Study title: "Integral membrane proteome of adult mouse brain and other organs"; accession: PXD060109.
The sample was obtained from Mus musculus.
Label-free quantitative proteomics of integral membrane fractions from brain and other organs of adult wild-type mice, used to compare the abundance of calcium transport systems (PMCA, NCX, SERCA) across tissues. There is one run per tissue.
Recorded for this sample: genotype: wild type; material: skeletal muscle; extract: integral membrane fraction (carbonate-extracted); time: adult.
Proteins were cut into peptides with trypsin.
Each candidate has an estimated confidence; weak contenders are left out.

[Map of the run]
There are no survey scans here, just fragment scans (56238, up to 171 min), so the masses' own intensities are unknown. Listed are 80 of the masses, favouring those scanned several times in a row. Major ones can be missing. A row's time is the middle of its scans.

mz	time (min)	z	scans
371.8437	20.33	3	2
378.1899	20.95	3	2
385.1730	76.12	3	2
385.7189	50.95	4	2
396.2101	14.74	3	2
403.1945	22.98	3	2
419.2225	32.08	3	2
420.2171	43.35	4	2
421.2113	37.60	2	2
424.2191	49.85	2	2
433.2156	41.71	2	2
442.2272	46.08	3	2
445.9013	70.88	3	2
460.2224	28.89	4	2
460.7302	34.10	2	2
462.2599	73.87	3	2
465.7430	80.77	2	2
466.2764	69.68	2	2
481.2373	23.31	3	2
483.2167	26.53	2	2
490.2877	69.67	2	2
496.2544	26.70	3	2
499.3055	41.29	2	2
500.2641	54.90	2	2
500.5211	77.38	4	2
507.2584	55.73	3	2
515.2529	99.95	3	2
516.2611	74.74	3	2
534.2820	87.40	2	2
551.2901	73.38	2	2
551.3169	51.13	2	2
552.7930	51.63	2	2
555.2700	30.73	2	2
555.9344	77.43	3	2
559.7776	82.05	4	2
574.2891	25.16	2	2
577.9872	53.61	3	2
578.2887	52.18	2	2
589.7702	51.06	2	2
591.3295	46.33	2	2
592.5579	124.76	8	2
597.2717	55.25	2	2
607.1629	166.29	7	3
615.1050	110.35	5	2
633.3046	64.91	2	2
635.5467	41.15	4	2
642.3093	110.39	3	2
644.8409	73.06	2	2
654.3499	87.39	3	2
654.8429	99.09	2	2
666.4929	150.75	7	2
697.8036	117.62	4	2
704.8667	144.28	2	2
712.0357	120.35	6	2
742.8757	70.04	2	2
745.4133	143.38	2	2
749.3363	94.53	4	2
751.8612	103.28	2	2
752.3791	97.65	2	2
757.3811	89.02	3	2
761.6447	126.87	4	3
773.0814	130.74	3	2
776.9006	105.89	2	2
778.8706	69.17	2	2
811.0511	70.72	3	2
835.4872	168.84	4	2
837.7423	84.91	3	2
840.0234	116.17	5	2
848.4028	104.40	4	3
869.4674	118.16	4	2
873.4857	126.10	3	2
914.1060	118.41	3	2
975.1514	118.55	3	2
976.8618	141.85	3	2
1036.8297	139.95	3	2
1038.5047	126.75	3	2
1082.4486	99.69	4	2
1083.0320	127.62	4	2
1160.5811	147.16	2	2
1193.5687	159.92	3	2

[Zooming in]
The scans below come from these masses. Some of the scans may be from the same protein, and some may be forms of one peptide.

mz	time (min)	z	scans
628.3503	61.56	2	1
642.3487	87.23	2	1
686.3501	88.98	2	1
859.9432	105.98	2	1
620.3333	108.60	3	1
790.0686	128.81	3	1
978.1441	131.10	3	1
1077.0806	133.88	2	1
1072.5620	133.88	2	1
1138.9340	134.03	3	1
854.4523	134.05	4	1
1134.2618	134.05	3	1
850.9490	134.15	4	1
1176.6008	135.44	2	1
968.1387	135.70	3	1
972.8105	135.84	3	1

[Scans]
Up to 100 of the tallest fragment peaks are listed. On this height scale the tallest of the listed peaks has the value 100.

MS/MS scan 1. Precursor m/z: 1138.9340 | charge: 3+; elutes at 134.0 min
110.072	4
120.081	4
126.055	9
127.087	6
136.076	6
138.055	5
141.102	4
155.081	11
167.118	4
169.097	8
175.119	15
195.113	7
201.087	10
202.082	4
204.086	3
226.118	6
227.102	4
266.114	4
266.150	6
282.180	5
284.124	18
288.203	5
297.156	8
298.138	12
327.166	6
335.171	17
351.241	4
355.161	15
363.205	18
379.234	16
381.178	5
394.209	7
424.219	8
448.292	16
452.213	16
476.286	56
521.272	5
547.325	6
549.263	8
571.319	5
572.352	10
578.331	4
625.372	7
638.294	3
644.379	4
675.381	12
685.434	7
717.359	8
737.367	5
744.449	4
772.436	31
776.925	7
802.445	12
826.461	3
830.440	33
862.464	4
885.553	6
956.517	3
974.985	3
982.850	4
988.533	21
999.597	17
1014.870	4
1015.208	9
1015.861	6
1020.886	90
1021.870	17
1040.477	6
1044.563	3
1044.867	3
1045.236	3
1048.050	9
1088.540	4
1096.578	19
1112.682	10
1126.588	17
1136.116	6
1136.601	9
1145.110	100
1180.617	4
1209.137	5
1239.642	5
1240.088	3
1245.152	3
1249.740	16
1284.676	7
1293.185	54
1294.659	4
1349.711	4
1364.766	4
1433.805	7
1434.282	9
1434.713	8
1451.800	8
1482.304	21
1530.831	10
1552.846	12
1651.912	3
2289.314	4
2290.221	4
Suggested sequence: GPEAPPPALPAGAPPPC(pam)TAVTSDHLNSLLGNILR
Confidence: 70%
Source protein: Ryanodine receptor 1 (Ryr1, E9PZQ0), if the peptide is right
Labelled peaks: y_21++ = 1145.110; int. PPPAL = 476.286; y_25++ = 1293.185; b_9 = 830.440; y_29++ = 1482.304; y_20++ = 1096.578; int. APPP = 363.205; b_3 = 284.124; y_9 = 999.597; b_13 = 1126.588; int. PPAL = 379.234; y_11 = 1249.740; b_5 = 452.213; y_1 = 175.119; b_4 = 355.161; y_14 = 1552.846; int. PEA = 298.138; a_9 = 802.445; b_2 = 155.081; y_5 = 572.352; int. EA = 201.087; y_30++ = 1530.831; y_10 = 1112.682; y_21-NH3++ = 1136.601; y_19++ = 1048.050; b_6 = 549.263; a_5 = 424.219; int. AP = 169.097; y_13 = 1451.800; int. PAGA = 297.156; b_8 = 717.359; y_11++ = 625.372; int. PP = 195.113; y_6 = 685.434; int. PAGAP = 394.209; y_25-NH3++ = 1284.676; y_14++ = 776.925; a_4 = 327.166; int. APP = 266.150; y_8 = 885.553; int. PAG = 226.118; int. PPALPA = 547.325; a_2 = 127.087; int. PAL = 282.180; a_6 = 521.272; y_23++ = 1209.137; y_2 = 288.203; imm(H) = 110.072; int. AP-CO = 141.102; y_12 = 1364.766; y_26++ = 1349.711; y_22++ = 1180.617; int. PE = 227.102; int. PP-CO = 167.118; int. NS = 202.082; b_3-H2O = 266.114; y_31+++ = 1044.563; y_15 = 1651.912; y_15++ = 826.461; int. PPPC(pam)TA = 638.294

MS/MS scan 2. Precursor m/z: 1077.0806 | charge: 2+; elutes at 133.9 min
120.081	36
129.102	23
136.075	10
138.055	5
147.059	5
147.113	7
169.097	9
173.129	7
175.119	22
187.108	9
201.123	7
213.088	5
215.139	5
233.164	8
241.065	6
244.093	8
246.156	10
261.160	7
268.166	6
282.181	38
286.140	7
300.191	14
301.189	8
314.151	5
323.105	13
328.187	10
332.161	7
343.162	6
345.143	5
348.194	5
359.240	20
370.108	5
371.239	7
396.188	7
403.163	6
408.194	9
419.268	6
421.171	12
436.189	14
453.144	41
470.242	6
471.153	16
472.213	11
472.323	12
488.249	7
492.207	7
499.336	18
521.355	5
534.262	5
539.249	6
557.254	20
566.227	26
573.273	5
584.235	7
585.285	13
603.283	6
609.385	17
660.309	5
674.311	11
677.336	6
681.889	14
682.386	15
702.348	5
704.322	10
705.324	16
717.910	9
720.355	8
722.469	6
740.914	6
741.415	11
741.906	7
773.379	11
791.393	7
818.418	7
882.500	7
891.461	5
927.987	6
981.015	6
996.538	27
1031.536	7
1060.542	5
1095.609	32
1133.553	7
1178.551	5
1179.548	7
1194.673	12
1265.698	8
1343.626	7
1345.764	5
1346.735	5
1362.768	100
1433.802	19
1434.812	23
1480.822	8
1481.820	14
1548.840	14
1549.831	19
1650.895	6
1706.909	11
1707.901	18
Suggested sequence: VSLFGTDAPAVVNC(cam)LHILAR
Confidence: 99%
Source protein: Ryanodine receptor 1 (Ryr1, E9PZQ0)
Labelled peaks: y_12 = 1362.768; b_3-H2O = 282.181; imm(F) = 120.081; y_9 = 1095.609; y_8 = 996.538; y_13 M+1 = 1434.812; y_1 = 175.119; y_3 = 359.240; y_13 = 1433.802; y_14 M+1 = 1549.831; y_16 M+1 = 1707.901; y_5 = 609.385; y_12++ M+1 = 682.386; y_14 = 1548.840; y_12++ = 681.889; b_3 = 300.191; y_4 = 472.323; int. FGTD = 421.171; y_10 = 1194.673; b_8-H2O = 773.379; y_16 = 1706.909; y_2 = 246.156; b_2 = 187.108; b_2-H2O = 169.097; y_11 = 1265.698; b_7 = 720.355; int. LF-CO = 233.164; int. SL = 201.123; y_7 = 882.500; int. SL-CO = 173.129; b_8 = 791.393; int. LF = 261.160; b_19-H2O++ = 981.015; y_6 = 722.469; int. PAV = 268.166; b_7-H2O = 702.348; int. GTDA = 345.143; int. SLF = 348.194

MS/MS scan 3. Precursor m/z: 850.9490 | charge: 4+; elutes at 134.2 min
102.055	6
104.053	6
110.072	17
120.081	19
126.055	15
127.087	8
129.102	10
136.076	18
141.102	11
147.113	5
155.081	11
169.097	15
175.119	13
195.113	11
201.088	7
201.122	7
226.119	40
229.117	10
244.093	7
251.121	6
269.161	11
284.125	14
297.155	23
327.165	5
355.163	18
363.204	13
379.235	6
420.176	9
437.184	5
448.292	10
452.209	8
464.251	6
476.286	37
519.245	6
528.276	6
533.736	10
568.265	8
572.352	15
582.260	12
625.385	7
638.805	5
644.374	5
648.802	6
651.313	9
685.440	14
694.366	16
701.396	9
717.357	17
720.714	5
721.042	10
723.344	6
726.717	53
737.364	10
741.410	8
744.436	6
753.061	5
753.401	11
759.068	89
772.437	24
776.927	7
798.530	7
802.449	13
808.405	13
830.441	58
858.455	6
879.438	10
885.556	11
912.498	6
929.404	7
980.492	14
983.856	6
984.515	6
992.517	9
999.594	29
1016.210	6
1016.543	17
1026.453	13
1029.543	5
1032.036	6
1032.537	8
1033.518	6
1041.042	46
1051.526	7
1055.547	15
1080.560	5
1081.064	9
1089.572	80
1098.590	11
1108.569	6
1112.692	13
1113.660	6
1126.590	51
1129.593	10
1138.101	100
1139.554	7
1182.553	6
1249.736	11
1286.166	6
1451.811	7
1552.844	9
Suggested sequence: GPEAPPPALPAGAPPPC(cam)TAVTSDHLNSLLGNILR
Confidence: 98%
Source protein: Ryanodine receptor 1 (Ryr1, E9PZQ0)
Labelled peaks: y_21++ = 1138.101; y_21+++ = 759.068; y_20++ = 1089.572; b_9 = 830.441; y_20+++ = 726.717; b_13 = 1126.590; y_19++ = 1041.042; int. PAG = 226.119; int. PPPAL = 476.286; y_9 = 999.594; int. PAGA = 297.155; b_4 = 355.163; y_30+++ M+1 = 1016.543; imm(H) = 110.072; b_8 = 717.357; y_19+++ = 694.366; y_5 = 572.352; b_12 = 1055.547; int. AP = 169.097; y_6 = 685.440; b_3 = 284.125; int. APPP = 363.204; a_9 = 802.449; y_1 = 175.119; int. PP = 195.113; a_13 = 1098.590; int. AP-CO = 141.102; y_11 = 1249.736; b_2 = 155.081; y_8 = 885.556; y_21-NH3++ = 1129.593; y_18++ = 992.517; y_14 = 1552.844; y_20-NH3++ = 1081.064; y_19-NH3++ = 1032.537; a_2 = 127.087; b_5 = 452.209; int. EA = 201.088; y_14++ = 776.927; y_13 = 1451.811; int. VT = 201.122; imm(E) = 102.055; b_13-H2O = 1108.569; y_17++ = 912.498; int. PPAL = 379.235; y_25++ = 1286.166; y_19-H2O++ = 1032.036; y_29+++ = 983.856; y_30+++ = 1016.210; y_20-H2O++ = 1080.560; a_4 = 327.165
Further peaks fit a co-eluting peptide: LC(cam)YVALDFEQEMATAASSSSLEK/3 at m/z 850.73, with y_1 = 147.113; b_3 = 437.184; y_7 = 737.364; y_8 = 808.405; y_9 = 879.438; y_10 = 980.492; y_11 = 1051.526

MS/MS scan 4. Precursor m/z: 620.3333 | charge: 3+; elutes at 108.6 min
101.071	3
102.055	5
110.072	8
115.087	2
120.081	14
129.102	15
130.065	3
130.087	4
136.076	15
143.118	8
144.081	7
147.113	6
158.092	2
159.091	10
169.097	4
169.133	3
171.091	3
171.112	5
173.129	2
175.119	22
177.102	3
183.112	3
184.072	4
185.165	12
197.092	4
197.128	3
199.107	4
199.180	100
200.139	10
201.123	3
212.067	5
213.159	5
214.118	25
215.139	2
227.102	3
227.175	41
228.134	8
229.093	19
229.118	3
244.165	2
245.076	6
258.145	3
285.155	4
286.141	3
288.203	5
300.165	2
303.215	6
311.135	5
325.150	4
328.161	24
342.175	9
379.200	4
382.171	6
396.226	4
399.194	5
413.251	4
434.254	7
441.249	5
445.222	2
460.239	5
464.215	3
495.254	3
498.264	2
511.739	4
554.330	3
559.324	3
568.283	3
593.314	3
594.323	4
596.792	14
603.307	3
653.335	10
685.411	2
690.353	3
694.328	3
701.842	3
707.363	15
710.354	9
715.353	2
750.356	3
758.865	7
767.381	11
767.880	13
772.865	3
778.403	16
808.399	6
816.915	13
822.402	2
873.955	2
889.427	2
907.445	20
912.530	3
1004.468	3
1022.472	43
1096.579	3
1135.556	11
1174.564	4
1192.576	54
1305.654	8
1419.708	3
Suggested sequence: IIVNNLGIDEASWMKR
Confidence: 99%
Source protein: Ryanodine receptor 1 (Ryr1, E9PZQ0)
Labelled peaks: a_2 = 199.180; y_10 = 1192.576; y_8 = 1022.472; b_2 = 227.175; int. VN = 214.118; int. VNN = 328.161; y_1 = 175.119; y_7 = 907.445; int. NN = 229.093; y_6 = 778.403; y_5 = 707.363; y_10++ = 596.792; y_14++ = 816.915; y_13++ M+1 = 767.880; int. IV-CO = 185.165; y_9 = 1135.556; y_13++ = 767.381; y_11++ = 653.335; imm(W) = 159.091; int. NL-CO = 200.139; y_12++ = 710.354; int. NNL = 342.175; y_11 = 1305.654; int. NL = 228.134; int. LG-CO = 143.118; y_3 = 434.254; y_13-NH3++ = 758.865; y_2 = 303.215; int. DE = 245.076; y_14-NH3++ = 808.399; int. IV = 213.159; int. LG = 171.112; int. IVNN = 441.249; imm(E) = 102.055; int. NLG = 285.155; y_10-H2O = 1174.564; y_8++ = 511.739; y_12 = 1419.708; b_5 = 554.330; int. ID = 229.118; y_9++ = 568.283; y_8-H2O = 1004.468; int. GID = 286.141; int. ID-CO = 201.123; y_4-NH3 = 603.307; y_12-NH3++ = 701.842; y_7-H2O = 889.427; y_7-H2O++ = 445.222; y_1-NH3 = 158.092

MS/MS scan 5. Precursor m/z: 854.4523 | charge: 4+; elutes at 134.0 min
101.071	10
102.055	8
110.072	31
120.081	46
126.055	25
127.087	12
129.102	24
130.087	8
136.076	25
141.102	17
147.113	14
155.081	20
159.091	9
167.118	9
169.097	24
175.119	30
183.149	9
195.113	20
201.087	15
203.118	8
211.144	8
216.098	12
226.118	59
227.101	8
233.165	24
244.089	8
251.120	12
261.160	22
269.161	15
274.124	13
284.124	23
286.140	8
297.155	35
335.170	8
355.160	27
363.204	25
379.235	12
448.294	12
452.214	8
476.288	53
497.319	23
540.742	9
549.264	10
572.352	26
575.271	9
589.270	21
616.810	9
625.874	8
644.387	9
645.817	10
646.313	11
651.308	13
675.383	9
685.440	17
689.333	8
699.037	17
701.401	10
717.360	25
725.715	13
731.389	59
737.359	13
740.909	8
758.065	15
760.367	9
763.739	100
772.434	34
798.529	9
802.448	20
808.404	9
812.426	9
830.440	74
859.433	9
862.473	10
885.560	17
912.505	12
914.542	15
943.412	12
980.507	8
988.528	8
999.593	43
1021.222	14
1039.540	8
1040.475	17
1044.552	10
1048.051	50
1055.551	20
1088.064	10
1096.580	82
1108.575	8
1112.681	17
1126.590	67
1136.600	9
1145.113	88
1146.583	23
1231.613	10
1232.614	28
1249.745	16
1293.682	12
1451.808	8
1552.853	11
Against scan 3, this peptide measures about 14.01 Da heavier. Recurring here: that scan's y_5, y_6, y_8, y_9, y_11, y_13, y_14 and y_17++. Moved by the same mass, divided by the ion's charge: scan 3's y_19++ to 1048.051, y_19+++ to 699.037, y_20++ to 1096.580, y_20+++ to 731.389, y_21++ to 1145.113.
Suggested sequence: GPEAPPPALPAGAPPPC(pam)TAVTSDHLNSLLGNILR
Confidence: 70%
Source protein: Ryanodine receptor 1 (Ryr1, E9PZQ0), if the peptide is right
Labelled peaks: y_21+++ = 763.739; y_21++ = 1145.113; y_20++ = 1096.580; b_9 = 830.440; b_13 = 1126.590; int. PAG = 226.118; y_20+++ = 731.389; int. PPPAL = 476.288; y_19++ = 1048.051; y_9 = 999.593; int. PAGA = 297.155; imm(H) = 110.072; y_1 = 175.119; b_4 = 355.160; y_5 = 572.352; b_8 = 717.360; int. APPP = 363.204; int. AP = 169.097; y_4-H2O = 497.319; b_3 = 284.124; int. PP = 195.113; b_2 = 155.081; b_12 = 1055.551; a_9 = 802.448; int. AP-CO = 141.102; y_6 = 685.440; y_19+++ = 699.037; y_8 = 885.560; y_10 = 1112.681; y_11 = 1249.745; int. EA = 201.087; y_17++ = 912.505; a_2 = 127.087; int. PPAL = 379.235; y_14 = 1552.853; b_7 = 646.313; y_31+++ = 1044.552; y_20-NH3++ = 1088.064; b_6 = 549.264; int. PP-CO = 167.118; y_21-NH3++ = 1136.600; int. LP-CO = 183.149; b_9-H2O = 812.426; y_7 = 798.529; imm(E) = 102.055; int. PE = 227.101; int. LP = 211.144; b_5 = 452.214; b_13-H2O = 1108.575; y_13 = 1451.808; y_19-NH3++ = 1039.540; y_29+++ = 988.528

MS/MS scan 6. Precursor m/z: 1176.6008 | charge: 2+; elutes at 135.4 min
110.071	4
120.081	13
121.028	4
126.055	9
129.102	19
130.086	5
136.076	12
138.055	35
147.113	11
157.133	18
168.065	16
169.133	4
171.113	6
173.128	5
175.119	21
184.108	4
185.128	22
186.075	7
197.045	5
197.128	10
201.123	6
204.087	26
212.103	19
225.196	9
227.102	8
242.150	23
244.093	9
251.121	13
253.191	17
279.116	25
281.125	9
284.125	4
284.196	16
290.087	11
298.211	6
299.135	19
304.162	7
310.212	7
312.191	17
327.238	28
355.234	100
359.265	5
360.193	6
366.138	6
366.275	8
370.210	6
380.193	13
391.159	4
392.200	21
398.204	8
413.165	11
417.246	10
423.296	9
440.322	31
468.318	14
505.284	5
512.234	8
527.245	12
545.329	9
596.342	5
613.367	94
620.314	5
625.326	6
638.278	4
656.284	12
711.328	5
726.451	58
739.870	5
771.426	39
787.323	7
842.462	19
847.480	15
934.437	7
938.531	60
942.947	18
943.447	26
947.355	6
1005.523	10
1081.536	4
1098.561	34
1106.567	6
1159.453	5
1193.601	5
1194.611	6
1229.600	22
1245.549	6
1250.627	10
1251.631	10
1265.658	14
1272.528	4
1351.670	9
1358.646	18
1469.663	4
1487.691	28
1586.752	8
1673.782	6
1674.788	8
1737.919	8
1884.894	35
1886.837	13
Suggested sequence: AILGLPNSVEEMC(cam)PDIPVLER
Confidence: 99%
Source protein: Ryanodine receptor 1 (Ryr1, E9PZQ0)
Labelled peaks: b_4 = 355.234; y_5 = 613.367; y_8 = 938.531; y_6 = 726.451; y_16 = 1884.894; y_9 = 1098.561; a_5 = 440.322; y_12 = 1487.691; a_4 = 327.238; y_16++ M+1 = 943.447; y_10 = 1229.600; b_2 = 185.128; y_1 = 175.119; int. PN = 212.103; int. PNS = 299.135; a_2 = 157.133; y_11 = 1358.646; y_16++ = 942.947; int. ILG = 284.196; b_5 = 468.318; int. PNSVE = 527.245; int. PNSVEE = 656.284; y_3 = 417.246; int. PV = 197.128; int. PNS-H2O = 281.125; int. IPVL = 423.296; int. PNSV = 398.204; y_13 = 1586.752; y_14 M+1 = 1674.788; y_2 = 304.162; int. IPV = 310.212; y_16-NH3++ = 934.437; int. LG = 171.113; b_11-NH3 = 1106.567; b_3 = 298.211; y_14 = 1673.782; y_5-NH3 = 596.342; int. PV-CO = 169.133; y_12-H2O = 1469.663; y_9-NH3 = 1081.536; int. PN-CO = 184.108

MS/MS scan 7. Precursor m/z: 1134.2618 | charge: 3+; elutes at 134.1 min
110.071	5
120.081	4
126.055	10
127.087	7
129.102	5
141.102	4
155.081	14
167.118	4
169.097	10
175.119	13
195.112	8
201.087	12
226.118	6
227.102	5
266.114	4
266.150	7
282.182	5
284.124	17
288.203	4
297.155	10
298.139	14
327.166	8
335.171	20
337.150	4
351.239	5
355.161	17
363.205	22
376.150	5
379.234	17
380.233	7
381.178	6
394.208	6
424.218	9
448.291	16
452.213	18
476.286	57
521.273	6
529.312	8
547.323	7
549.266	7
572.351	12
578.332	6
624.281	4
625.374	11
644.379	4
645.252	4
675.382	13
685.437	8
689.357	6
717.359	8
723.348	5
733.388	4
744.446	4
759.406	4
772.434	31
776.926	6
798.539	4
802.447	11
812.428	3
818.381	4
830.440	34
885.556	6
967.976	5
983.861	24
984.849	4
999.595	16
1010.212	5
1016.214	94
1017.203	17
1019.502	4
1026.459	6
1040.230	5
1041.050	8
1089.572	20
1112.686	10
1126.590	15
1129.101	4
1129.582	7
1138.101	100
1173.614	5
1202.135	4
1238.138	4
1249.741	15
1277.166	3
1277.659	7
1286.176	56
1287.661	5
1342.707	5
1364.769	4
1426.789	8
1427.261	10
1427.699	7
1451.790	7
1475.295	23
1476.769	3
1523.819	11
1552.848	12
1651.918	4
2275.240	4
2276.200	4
Same neutral mass as scan 3, in a different charge state and at about the same time. Recurring here: scan 3's y_11, y_13, y_14, y_14++, y_19++, y_20++, y_21++ and y_25++.
Suggested sequence: GPEAPPPALPAGAPPPC(cam)TAVTSDHLNSLLGNILR
Confidence: 99%
Source protein: Ryanodine receptor 1 (Ryr1, E9PZQ0)
Labelled peaks: y_21++ = 1138.101; int. PPPAL = 476.286; y_25++ = 1286.176; b_9 = 830.440; y_29++ = 1475.295; int. APPP = 363.205; y_20++ = 1089.572; b_5 = 452.213; b_3 = 284.124; b_4 = 355.161; int. PPAL = 379.234; y_9 = 999.595; b_13 = 1126.590; y_11 = 1249.741; b_2 = 155.081; int. PEA = 298.139; y_1 = 175.119; y_14 = 1552.848; int. EA = 201.087; y_5 = 572.351; y_30++ = 1523.819; y_11++ = 625.374; a_9 = 802.447; int. PAGA = 297.155; int. AP = 169.097; y_10 = 1112.686; a_5 = 424.218; int. PP = 195.112; b_8 = 717.359; y_6 = 685.437; y_19++ = 1041.050; a_4 = 327.166; int. PPALPA = 547.323; y_21-NH3++ = 1129.582; y_13 = 1451.790; a_2 = 127.087; int. APP = 266.150; y_25-NH3++ = 1277.659; b_6 = 549.266; y_8 = 885.556; y_14++ = 776.926; int. PAG = 226.118; a_6 = 521.273; int. PAGAP = 394.208; int. PAL = 282.182; y_22++ = 1173.614; y_26++ = 1342.707; int. PE = 227.102; imm(H) = 110.071; y_2 = 288.203; y_12 = 1364.769; b_3-H2O = 266.114; int. AP-CO = 141.102; int. PPPC(cam)TA = 624.281; y_23++ = 1202.135; int. PP-CO = 167.118; b_4-H2O = 337.150; y_15 = 1651.918; y_21-H2O++ = 1129.101; b_9-H2O = 812.428; y_25-H2O++ = 1277.166

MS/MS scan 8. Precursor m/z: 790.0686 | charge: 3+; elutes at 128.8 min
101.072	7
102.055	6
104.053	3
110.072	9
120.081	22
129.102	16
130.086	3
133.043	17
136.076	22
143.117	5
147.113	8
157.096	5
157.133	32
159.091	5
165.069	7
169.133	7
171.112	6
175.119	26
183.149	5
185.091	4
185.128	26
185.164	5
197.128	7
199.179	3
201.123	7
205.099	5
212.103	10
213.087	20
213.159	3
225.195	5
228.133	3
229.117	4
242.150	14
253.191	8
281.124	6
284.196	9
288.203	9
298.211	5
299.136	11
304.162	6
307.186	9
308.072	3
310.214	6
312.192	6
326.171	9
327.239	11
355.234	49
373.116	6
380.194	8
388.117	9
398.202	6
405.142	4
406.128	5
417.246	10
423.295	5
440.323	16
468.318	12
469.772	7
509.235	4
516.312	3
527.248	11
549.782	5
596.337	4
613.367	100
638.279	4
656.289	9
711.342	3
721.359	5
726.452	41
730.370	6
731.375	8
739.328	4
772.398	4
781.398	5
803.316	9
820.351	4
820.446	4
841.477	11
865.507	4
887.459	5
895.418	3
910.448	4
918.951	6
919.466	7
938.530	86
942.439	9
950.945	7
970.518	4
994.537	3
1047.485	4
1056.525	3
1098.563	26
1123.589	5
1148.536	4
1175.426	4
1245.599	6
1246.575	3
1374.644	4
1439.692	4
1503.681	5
Compared with scan 6, this peptide measures about 16.00 Da heavier. The peaks in common include that scan's b_5, y_1, y_2, y_3, y_5, y_6, y_8 and y_9. Moved by the same mass, divided by the ion's charge: that scan's y_10 to 1245.599, y_11 to 1374.644, y_12 to 1503.681, y_16++ to 950.945.
Suggested sequence: AILGLPNSVEEM(ox)C(cam)PDIPVLER
Confidence: 99%
Source protein: Ryanodine receptor 1 (Ryr1, E9PZQ0)
Labelled peaks: y_5 = 613.367; y_8 = 938.530; b_4 = 355.234; y_6 = 726.452; a_2 = 157.133; b_2 = 185.128; y_9 = 1098.563; y_1 = 175.119; int. PD = 213.087; imm(C(cam)) = 133.043; a_5 = 440.323; b_5 = 468.318; a_4 = 327.239; int. PNSVE = 527.248; y_7 = 841.477; int. PNS = 299.136; int. PN = 212.103; y_3 = 417.246; int. ILG = 284.196; int. PNSVEE = 656.289; y_16-NH3++ = 942.439; int. PDI = 326.171; int. EEM(ox)-H2O = 388.117; y_5++ = 307.186; int. PV = 197.128; int. VE-CO = 201.123; y_16++ = 950.945; y_8++ = 469.772; int. PV-CO = 169.133; int. PNSV = 398.202; y_2 = 304.162; int. PNS-H2O = 281.124; int. IPV = 310.214; imm(E) = 102.055; int. C(cam)PD = 373.116; int. LG = 171.112; y_10 = 1245.599; y_9++ = 549.782; b_3 = 298.211; int. EEM(ox) = 406.128; int. LG-CO = 143.117; int. VL-CO = 185.164; y_12 = 1503.681; b_11 = 1123.589; int. IPVL = 423.295; int. PD-CO = 185.091; y_12-CH4SO = 1439.692; int. VE = 229.117; b_9 = 865.507; y_5-NH3 = 596.337; y_11 = 1374.644; imm(M) = 104.053; y_4 = 516.312; int. M(ox)C(cam) = 308.072; int. VL = 213.159

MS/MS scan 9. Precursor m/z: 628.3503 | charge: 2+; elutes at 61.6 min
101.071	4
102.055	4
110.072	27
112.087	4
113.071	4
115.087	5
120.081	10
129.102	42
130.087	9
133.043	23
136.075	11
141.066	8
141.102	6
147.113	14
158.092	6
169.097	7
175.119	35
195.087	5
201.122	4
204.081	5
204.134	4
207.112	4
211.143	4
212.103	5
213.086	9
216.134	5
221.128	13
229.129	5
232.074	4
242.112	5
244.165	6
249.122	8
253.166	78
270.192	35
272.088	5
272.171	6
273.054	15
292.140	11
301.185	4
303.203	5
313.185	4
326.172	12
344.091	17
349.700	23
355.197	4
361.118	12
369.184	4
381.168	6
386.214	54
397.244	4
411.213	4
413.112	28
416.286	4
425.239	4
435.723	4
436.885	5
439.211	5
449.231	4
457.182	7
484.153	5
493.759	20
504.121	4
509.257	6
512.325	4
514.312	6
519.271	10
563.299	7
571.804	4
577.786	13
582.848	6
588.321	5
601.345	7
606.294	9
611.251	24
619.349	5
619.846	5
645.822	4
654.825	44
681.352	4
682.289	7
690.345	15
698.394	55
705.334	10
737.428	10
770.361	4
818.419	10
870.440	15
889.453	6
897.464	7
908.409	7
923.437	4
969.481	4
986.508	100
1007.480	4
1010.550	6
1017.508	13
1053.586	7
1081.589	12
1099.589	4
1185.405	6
Suggested sequence: LRPALGEC(cam)LAR
Confidence: 99%
Source protein: Ryanodine receptor 1 (Ryr1, E9PZQ0)
Labelled peaks: y_9 = 986.508; b_2-NH3 = 253.166; b_2 = 270.192; y_1 = 175.119; imm(C(cam)) = 133.043; y_9++ = 493.759; b_10 = 1081.589; y_6 = 705.334; y_4 = 519.271; y_7 = 818.419; b_7 = 737.428; y_10-NH3++ = 563.299; a_10 = 1053.586; b_8 = 897.464; y_1-NH3 = 158.092; y_8 = 889.453; b_9 = 1010.550; prec-NH3++ = 619.846; prec-H2O++ = 619.349; y_2-NH3 = 229.129; y_9-NH3 = 969.481; imm(R-NH3) = 112.087; b_8++ = 449.231; y_10++ = 571.804; imm(E) = 102.055

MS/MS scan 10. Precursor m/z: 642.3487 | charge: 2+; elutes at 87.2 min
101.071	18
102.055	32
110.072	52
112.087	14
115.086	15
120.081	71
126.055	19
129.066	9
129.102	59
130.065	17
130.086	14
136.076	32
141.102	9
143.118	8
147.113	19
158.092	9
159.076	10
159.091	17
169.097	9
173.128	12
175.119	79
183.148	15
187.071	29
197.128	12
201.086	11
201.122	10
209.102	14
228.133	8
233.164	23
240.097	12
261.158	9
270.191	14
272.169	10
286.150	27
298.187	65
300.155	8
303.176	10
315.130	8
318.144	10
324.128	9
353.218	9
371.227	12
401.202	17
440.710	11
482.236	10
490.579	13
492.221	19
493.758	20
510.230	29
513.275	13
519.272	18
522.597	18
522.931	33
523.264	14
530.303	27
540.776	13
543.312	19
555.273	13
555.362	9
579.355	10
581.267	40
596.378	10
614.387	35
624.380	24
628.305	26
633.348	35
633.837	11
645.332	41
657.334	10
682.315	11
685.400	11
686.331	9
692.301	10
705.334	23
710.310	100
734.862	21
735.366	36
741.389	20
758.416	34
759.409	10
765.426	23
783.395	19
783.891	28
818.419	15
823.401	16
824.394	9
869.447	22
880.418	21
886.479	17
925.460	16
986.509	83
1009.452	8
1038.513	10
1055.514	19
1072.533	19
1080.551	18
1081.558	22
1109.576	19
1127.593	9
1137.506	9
Relative to scan 9, the neutral mass is about 28.00 Da heavier. The peaks in common include that scan's y_1, y_4, y_6, y_7, y_9 and y_9++. Moved by the same mass: that scan's b_2 to 298.187, b_7 to 765.426, b_8 to 925.460, b_10 to 1109.576.
Suggested sequence: (fo)-LRPALGEC(cam)LAR
Confidence: 60%
Source protein: Ryanodine receptor 1 (Ryr1, E9PZQ0), if the peptide is right
Labelled peaks: y_9 = 986.509; y_1 = 175.119; b_2 = 298.187; prec-H2O++ = 633.348; imm(E) = 102.055; y_6 = 705.334; b_7 = 765.426; y_9++ = 493.758; b_10 = 1109.576; y_4 = 519.272; y_7-NH3++ = 401.202; b_8 = 925.460; y_7 = 818.419; imm(R-NH3) = 112.087; a_2 = 270.191; prec-NH3++ = 633.837; y_1-NH3 = 158.092; int. LGE = 300.155

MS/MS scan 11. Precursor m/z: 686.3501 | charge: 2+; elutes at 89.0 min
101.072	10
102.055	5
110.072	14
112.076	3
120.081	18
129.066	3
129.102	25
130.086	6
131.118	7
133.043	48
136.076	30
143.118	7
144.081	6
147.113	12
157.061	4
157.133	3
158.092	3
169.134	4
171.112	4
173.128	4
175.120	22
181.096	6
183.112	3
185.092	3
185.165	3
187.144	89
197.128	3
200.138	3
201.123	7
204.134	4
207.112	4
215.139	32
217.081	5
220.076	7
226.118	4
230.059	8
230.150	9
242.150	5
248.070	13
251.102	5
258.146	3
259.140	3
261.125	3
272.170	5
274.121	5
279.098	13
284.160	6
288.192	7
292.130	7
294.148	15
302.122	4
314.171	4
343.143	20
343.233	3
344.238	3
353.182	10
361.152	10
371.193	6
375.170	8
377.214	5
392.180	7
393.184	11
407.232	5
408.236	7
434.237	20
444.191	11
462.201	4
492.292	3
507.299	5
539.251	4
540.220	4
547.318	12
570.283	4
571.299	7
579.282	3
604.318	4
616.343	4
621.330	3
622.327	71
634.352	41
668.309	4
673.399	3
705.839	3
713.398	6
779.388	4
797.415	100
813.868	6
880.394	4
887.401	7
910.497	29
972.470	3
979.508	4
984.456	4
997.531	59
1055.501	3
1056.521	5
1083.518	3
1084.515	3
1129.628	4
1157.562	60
Suggested sequence: TLC(cam)SIYSLGTTR
Confidence: 99%
Source protein: Ryanodine receptor 1 (Ryr1, E9PZQ0)
Labelled peaks: y_7 = 797.415; a_2 = 187.144; y_10 = 1157.562; y_9 = 997.531; imm(C(cam)) = 133.043; y_6 = 634.352; b_2 = 215.139; imm(Y) = 136.076; y_8 = 910.497; y_1 = 175.120; int. LC(cam)S-H2O = 343.143; y_4 = 434.237; int. C(cam)S = 248.070; y_5 = 547.318; b_4-H2O = 444.191; int. LC(cam)S = 361.152; int. C(cam)S-H2O = 230.059; b_3 = 375.170; int. SI = 201.123; int. LG-CO = 143.118; int. C(cam)S-CO = 220.076; y_3 = 377.214; int. YS = 251.102; int. LC(cam) = 274.121; int. SI-CO = 173.128; b_4 = 462.201; int. LG = 171.112; y_6-H2O = 616.343; y_10-H2O++ = 570.283; int. SI-H2O = 183.112; y_10++ = 579.282; y_1-NH3 = 158.092; int. SLG = 258.146; y_2-NH3 = 259.140; b_2-H2O = 197.128

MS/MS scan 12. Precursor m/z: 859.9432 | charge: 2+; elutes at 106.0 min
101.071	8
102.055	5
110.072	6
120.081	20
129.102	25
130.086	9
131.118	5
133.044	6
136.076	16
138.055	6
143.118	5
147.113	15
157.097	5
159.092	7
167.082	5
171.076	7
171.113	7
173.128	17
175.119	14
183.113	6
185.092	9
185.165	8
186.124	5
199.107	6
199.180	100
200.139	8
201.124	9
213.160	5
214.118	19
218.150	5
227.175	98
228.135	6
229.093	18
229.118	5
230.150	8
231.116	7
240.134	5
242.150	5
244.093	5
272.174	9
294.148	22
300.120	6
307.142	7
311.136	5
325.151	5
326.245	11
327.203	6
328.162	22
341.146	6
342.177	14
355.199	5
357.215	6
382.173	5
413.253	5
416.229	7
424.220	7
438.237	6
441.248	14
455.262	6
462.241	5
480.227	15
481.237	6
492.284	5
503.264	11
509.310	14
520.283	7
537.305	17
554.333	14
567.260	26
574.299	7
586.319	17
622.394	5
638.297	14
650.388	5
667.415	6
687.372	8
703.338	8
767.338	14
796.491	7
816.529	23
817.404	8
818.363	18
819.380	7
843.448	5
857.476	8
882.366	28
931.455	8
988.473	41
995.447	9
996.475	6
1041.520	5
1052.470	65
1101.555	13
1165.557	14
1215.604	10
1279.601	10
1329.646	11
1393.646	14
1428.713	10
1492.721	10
Against scan 4, this peptide measures about 140.11 Da lighter. Recurring here: scan 4's b_2 and b_5. Moved by the same mass: that scan's y_3 to 294.148 (y_2 here), y_5 to 567.260 (y_4 here), y_6 to 638.297 (y_5 here), y_7 to 767.338 (y_6 here), y_8 to 882.366 (y_7 here).
Suggested sequence: IIVNNLGIDEASWM(ox)K
Confidence: 99%
Source protein: Ryanodine receptor 1 (Ryr1, E9PZQ0)
Labelled peaks: a_2 = 199.180; b_2 = 227.175; y_9 = 1052.470; y_9-CH4SO = 988.473; y_7 = 882.366; y_4 = 567.260; y_1-H2O = 129.102; y_2 = 294.148; int. VNN = 328.162; int. VN = 214.118; y_7-CH4SO = 818.363; int. NN = 229.093; b_5-NH3 = 537.305; y_1 = 147.113; y_3 = 480.227; y_6 = 767.338; int. NNL = 342.177; int. IVNN = 441.248; y_5 = 638.297; y_10 = 1165.557; b_5 = 554.333; y_12 = 1393.646; y_10-CH4SO = 1101.555; b_3 = 326.245; y_12-CH4SO = 1329.646; y_4-CH4SO = 503.264; y_11 = 1279.601; y_11-CH4SO = 1215.604; y_13 = 1492.721; y_13-CH4SO = 1428.713; int. ID-CO = 201.124; y_8 = 995.447; y_1-NH3 = 130.086; int. IV-CO = 185.165; y_6-CH4SO = 703.338; int. NL-CO = 200.139; y_2-CH4SO = 230.150; y_8-CH4SO = 931.455; int. LG = 171.113; y_5-CH4SO = 574.299; imm(W) = 159.092; y_3-CH4SO = 416.229; int. IVN = 327.203; int. NL = 228.135; b_6 = 667.415; imm(E) = 102.055; int. ID = 229.118; b_6-NH3 = 650.388; int. IV = 213.160; int. LG-CO = 143.118; int. VN-CO = 186.124

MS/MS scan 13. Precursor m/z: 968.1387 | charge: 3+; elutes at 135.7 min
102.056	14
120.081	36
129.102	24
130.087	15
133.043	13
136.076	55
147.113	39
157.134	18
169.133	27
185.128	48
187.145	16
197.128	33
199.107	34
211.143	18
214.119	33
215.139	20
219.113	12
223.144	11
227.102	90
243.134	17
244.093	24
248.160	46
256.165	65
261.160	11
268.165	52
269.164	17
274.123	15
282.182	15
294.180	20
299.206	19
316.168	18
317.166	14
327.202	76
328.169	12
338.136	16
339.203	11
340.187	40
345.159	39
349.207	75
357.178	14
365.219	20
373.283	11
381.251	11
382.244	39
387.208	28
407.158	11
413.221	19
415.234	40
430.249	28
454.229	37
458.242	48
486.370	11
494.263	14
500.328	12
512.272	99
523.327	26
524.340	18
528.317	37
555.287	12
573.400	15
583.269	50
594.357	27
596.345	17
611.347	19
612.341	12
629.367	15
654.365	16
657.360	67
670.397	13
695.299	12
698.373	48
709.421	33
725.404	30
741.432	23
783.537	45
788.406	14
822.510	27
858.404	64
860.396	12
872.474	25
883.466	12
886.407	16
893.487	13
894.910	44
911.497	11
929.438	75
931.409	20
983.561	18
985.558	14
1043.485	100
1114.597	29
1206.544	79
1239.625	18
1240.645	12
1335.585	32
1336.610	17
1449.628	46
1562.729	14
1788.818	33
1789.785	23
Suggested sequence: LAAAMPVAFLEPELNEYNAC(cam)SVYTTK
Confidence: 99%
Source protein: Ryanodine receptor 1 (Ryr1, E9PZQ0)
Labelled peaks: y_9 = 1043.485; y_4 = 512.272; int. EP = 227.102; y_10 = 1206.544; b_4 = 327.202; y_3 = 349.207; y_8 = 929.438; int. PVAFLE = 657.360; b_3 = 256.165; y_7 = 858.404; imm(Y) = 136.076; int. PVA = 268.165; int. PELNE = 583.269; b_5 = 458.242; b_2 = 185.128; y_6 = 698.373; y_12 = 1449.628; y_2 = 248.160; y_15++ = 894.910; int. PVAF = 415.234; int. LEP = 340.187; y_1 = 147.113; int. AAAM = 345.159; int. PELN = 454.229; int. PVAFL = 528.317; imm(F) = 120.081; int. EP-CO = 199.107; int. PV = 197.128; y_15 = 1788.818; int. AAA = 214.119; y_11 = 1335.585; b_8 = 725.404; b_11 = 1114.597; a_5 = 430.249; int. PV-CO = 169.133; b_9 = 872.474; int. NE = 244.093; y_1-H2O = 129.102; int. LE-CO = 215.139; y_5 = 611.347; a_4 = 299.206; a_2 = 157.134; int. LE = 243.134; b_7 = 654.365; y_15-NH3++ = 886.407; y_1-NH3 = 130.087; int. AAM = 274.123; y_13 = 1562.729; imm(E) = 102.056; b_10 = 985.558; y_4-H2O = 494.263; int. ELN = 357.178; imm(C(cam)) = 133.043; int. MPV = 328.169; int. AF = 219.113; int. NEY = 407.158; int. FL = 261.160

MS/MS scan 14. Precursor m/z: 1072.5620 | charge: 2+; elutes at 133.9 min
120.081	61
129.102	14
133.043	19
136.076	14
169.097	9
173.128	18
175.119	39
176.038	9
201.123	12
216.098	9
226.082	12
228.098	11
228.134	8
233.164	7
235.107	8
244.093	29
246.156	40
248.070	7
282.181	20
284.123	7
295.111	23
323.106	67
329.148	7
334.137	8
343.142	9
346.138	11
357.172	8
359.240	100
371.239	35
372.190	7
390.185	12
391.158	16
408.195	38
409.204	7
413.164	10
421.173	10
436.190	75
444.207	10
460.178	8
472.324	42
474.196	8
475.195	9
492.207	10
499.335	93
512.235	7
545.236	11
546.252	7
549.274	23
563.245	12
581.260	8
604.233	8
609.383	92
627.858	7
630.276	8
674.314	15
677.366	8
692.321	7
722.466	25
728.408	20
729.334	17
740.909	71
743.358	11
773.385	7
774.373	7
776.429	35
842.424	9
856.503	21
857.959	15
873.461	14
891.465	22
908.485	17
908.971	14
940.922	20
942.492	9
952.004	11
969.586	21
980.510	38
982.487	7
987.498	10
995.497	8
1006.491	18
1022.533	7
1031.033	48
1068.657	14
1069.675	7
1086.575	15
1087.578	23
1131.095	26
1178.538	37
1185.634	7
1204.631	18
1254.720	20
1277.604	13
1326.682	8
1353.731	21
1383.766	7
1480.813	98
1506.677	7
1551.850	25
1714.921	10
Against scan 2, this peptide measures about 9.04 Da lighter. Shared peaks include scan 2's y_1, y_2, y_3, y_4, y_5 and y_6. Shifted by that mass: scan 2's y_7 to 873.461, y_8 to 987.498, y_9 to 1086.575, y_10 to 1185.634, y_12 to 1353.731.
Suggested sequence: VSLFGTDAPAVVNC(triox)LHILAR
Confidence: 90%
Source protein: Ryanodine receptor 1 (Ryr1, E9PZQ0)
Labelled peaks: y_3 = 359.240; y_5 = 609.383; imm(F) = 120.081; y_4 = 472.324; y_2 = 246.156; y_1 = 175.119; y_6 = 722.466; y_12 = 1353.731; b_3-H2O = 282.181; y_9 = 1086.575; y_7 = 873.461; int. FGTD = 421.173; y_8 = 987.498; b_2-H2O = 169.097; y_12++ = 677.366; b_8-H2O = 773.385; int. DAP = 284.123; y_10 = 1185.634

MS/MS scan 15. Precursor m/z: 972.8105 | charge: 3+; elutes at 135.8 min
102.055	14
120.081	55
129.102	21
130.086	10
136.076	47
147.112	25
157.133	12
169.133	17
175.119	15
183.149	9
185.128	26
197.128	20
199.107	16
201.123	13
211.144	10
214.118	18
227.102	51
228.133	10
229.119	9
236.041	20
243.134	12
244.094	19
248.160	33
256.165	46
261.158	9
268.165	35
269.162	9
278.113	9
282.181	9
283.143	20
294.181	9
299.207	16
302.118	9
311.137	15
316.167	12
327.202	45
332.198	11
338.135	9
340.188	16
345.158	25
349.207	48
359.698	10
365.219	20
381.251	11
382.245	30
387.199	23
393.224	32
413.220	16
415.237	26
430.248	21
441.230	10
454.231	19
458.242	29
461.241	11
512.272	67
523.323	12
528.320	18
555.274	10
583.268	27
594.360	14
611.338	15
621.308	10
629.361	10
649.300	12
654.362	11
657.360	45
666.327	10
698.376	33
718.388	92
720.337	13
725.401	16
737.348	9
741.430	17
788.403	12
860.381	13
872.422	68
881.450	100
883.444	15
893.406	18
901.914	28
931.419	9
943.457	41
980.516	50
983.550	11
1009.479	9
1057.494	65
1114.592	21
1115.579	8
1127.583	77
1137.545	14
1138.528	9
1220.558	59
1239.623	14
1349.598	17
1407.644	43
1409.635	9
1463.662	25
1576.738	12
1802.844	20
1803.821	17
Compared with scan 13, this peptide measures about 14.02 Da heavier. The peaks in common include scan 13's b_8, b_11, y_1, y_2, y_3, y_4, y_5 and y_6. Shifted by that mass: that scan's y_7 to 872.422, y_8 to 943.457, y_9 to 1057.494, y_10 to 1220.558, y_11 to 1349.598.
Suggested sequence: LAAAMPVAFLEPELNEYNAC(pam)SVYTTK
Confidence: 90%
Source protein: Ryanodine receptor 1 (Ryr1, E9PZQ0)
Labelled peaks: y_7 = 872.422; y_4 = 512.272; y_9 = 1057.494; y_10 = 1220.558; imm(F) = 120.081; y_3 = 349.207; imm(Y) = 136.076; b_3 = 256.165; b_4 = 327.202; int. PVAFLE = 657.360; y_8 = 943.457; int. PVA = 268.165; y_2 = 248.160; y_6 = 698.376; b_5 = 458.242; y_15++ = 901.914; int. PELNE = 583.268; b_2 = 185.128; int. AAAM = 345.158; y_1 = 147.112; b_11 = 1114.592; y_1-H2O = 129.102; a_5 = 430.248; int. PELN = 454.231; int. AAA = 214.118; int. PVAFL = 528.320; y_15-NH3++ = 893.406; y_11 = 1349.598; int. LEP = 340.188; b_8 = 725.401; a_4 = 299.207; y_5 = 611.338; imm(E) = 102.055; a_2 = 157.133; y_13 = 1576.738; b_7 = 654.362; int. AFLE = 461.241; int. AFL = 332.198; y_1-NH3 = 130.086

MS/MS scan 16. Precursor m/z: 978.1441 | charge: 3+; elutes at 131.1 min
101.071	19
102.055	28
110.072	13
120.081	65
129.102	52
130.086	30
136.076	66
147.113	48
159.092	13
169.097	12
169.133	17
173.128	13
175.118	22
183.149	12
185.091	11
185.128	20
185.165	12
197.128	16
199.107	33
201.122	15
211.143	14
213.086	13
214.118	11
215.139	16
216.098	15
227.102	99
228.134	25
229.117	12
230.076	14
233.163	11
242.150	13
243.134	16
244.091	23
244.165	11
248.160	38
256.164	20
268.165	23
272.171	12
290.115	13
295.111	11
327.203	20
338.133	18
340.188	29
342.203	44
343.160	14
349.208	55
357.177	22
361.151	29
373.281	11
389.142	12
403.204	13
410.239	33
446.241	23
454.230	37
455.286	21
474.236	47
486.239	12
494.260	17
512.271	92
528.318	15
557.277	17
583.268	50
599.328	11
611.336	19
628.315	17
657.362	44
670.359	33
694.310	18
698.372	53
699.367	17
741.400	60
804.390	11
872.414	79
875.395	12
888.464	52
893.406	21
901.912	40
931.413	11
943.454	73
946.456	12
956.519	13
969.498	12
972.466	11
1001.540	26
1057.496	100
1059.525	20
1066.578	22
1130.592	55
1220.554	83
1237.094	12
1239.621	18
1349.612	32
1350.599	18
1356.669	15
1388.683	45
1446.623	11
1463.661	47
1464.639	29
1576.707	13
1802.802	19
Relative to scan 15, this peptide measures about 16.00 Da heavier. Recurring here: scan 15's y_6, y_7, y_8, y_9, y_10, y_11, y_13 and y_15++. Moved by the same mass: that scan's b_5 to 474.236, b_7 to 670.359, b_8 to 741.400, b_11 to 1130.592.
Suggested sequence: LAAAM(ox)PVAFLEPELNEYNAC(pam)SVYTTK
Confidence: 90%
Source protein: Ryanodine receptor 1 (Ryr1, E9PZQ0)
Labelled peaks: y_9 = 1057.496; int. EP = 227.102; y_4 = 512.271; y_10 = 1220.554; y_7 = 872.414; y_8 = 943.454; imm(Y) = 136.076; imm(F) = 120.081; b_8 = 741.400; b_11 = 1130.592; y_3 = 349.208; y_6 = 698.372; y_1-H2O = 129.102; b_9 = 888.464; int. PELNE = 583.268; y_1 = 147.113; y_12 = 1463.661; b_5 = 474.236; int. PVAFLE = 657.362; y_15++ = 901.912; y_2 = 248.160; int. PELN = 454.230; b_5-CH4SO = 410.239; b_7 = 670.359; int. EP-CO = 199.107; y_11 = 1349.612; y_1-NH3 = 130.086; int. LEP = 340.188; int. C(pam)SV = 361.151; imm(E) = 102.055; b_10 = 1001.540; int. LN = 228.134; int. PVA = 268.165; a_5 = 446.241; int. NE = 244.091; int. ELN = 357.177; y_15-NH3++ = 893.406; b_3 = 256.164; b_2 = 185.128; b_4 = 327.203; y_15 = 1802.802; y_5 = 611.336; y_4-H2O = 494.260; int. PV-CO = 169.133; int. LE = 243.134; int. LE-CO = 215.139; int. PV = 197.128; int. NE-CO = 216.098; b_13 = 1356.669; int. PVAFL = 528.318; y_13 = 1576.707; int. AAM(ox) = 290.115; prec-NH3+++ = 972.466; y_12-NH3 = 1446.623; int. AAA = 214.118

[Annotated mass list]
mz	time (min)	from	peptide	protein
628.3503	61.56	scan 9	LRPALGEC(cam)LAR	Ryr1
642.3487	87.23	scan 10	(fo)-LRPALGEC(cam)LAR (uncertain)	Ryr1, if the peptide is right
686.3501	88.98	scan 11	TLC(cam)SIYSLGTTR	Ryr1
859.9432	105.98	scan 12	IIVNNLGIDEASWM(ox)K	Ryr1
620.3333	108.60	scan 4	IIVNNLGIDEASWMKR	Ryr1
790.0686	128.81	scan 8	AILGLPNSVEEM(ox)C(cam)PDIPVLER	Ryr1
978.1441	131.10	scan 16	LAAAM(ox)PVAFLEPELNEYNAC(pam)SVYTTK	Ryr1
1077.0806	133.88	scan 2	VSLFGTDAPAVVNC(cam)LHILAR	Ryr1
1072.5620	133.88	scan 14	VSLFGTDAPAVVNC(triox)LHILAR	Ryr1
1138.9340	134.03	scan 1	GPEAPPPALPAGAPPPC(pam)TAVTSDHLNSLLGNILR (uncertain)	Ryr1, if the peptide is right
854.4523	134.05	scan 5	GPEAPPPALPAGAPPPC(pam)TAVTSDHLNSLLGNILR (uncertain)	Ryr1, if the peptide is right
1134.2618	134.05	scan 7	GPEAPPPALPAGAPPPC(cam)TAVTSDHLNSLLGNILR	Ryr1
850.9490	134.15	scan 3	GPEAPPPALPAGAPPPC(cam)TAVTSDHLNSLLGNILR	Ryr1
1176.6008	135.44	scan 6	AILGLPNSVEEMC(cam)PDIPVLER	Ryr1
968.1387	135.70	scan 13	LAAAMPVAFLEPELNEYNAC(cam)SVYTTK	Ryr1
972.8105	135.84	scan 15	LAAAMPVAFLEPELNEYNAC(pam)SVYTTK	Ryr1

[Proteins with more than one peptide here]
- Scans 2, 3, 4, 6, 7, 8, 9, 11, 12, 13, 14, 15 and 16: 8 peptides of Ryanodine receptor 1 (Ryr1, E9PZQ0). These scans cover residues 3055-3074, 3169-3180, 3187-3223, 3229-3249 and 3289-3338 of its 5035 residues. Scans 1, 5 and 10 may belong here too.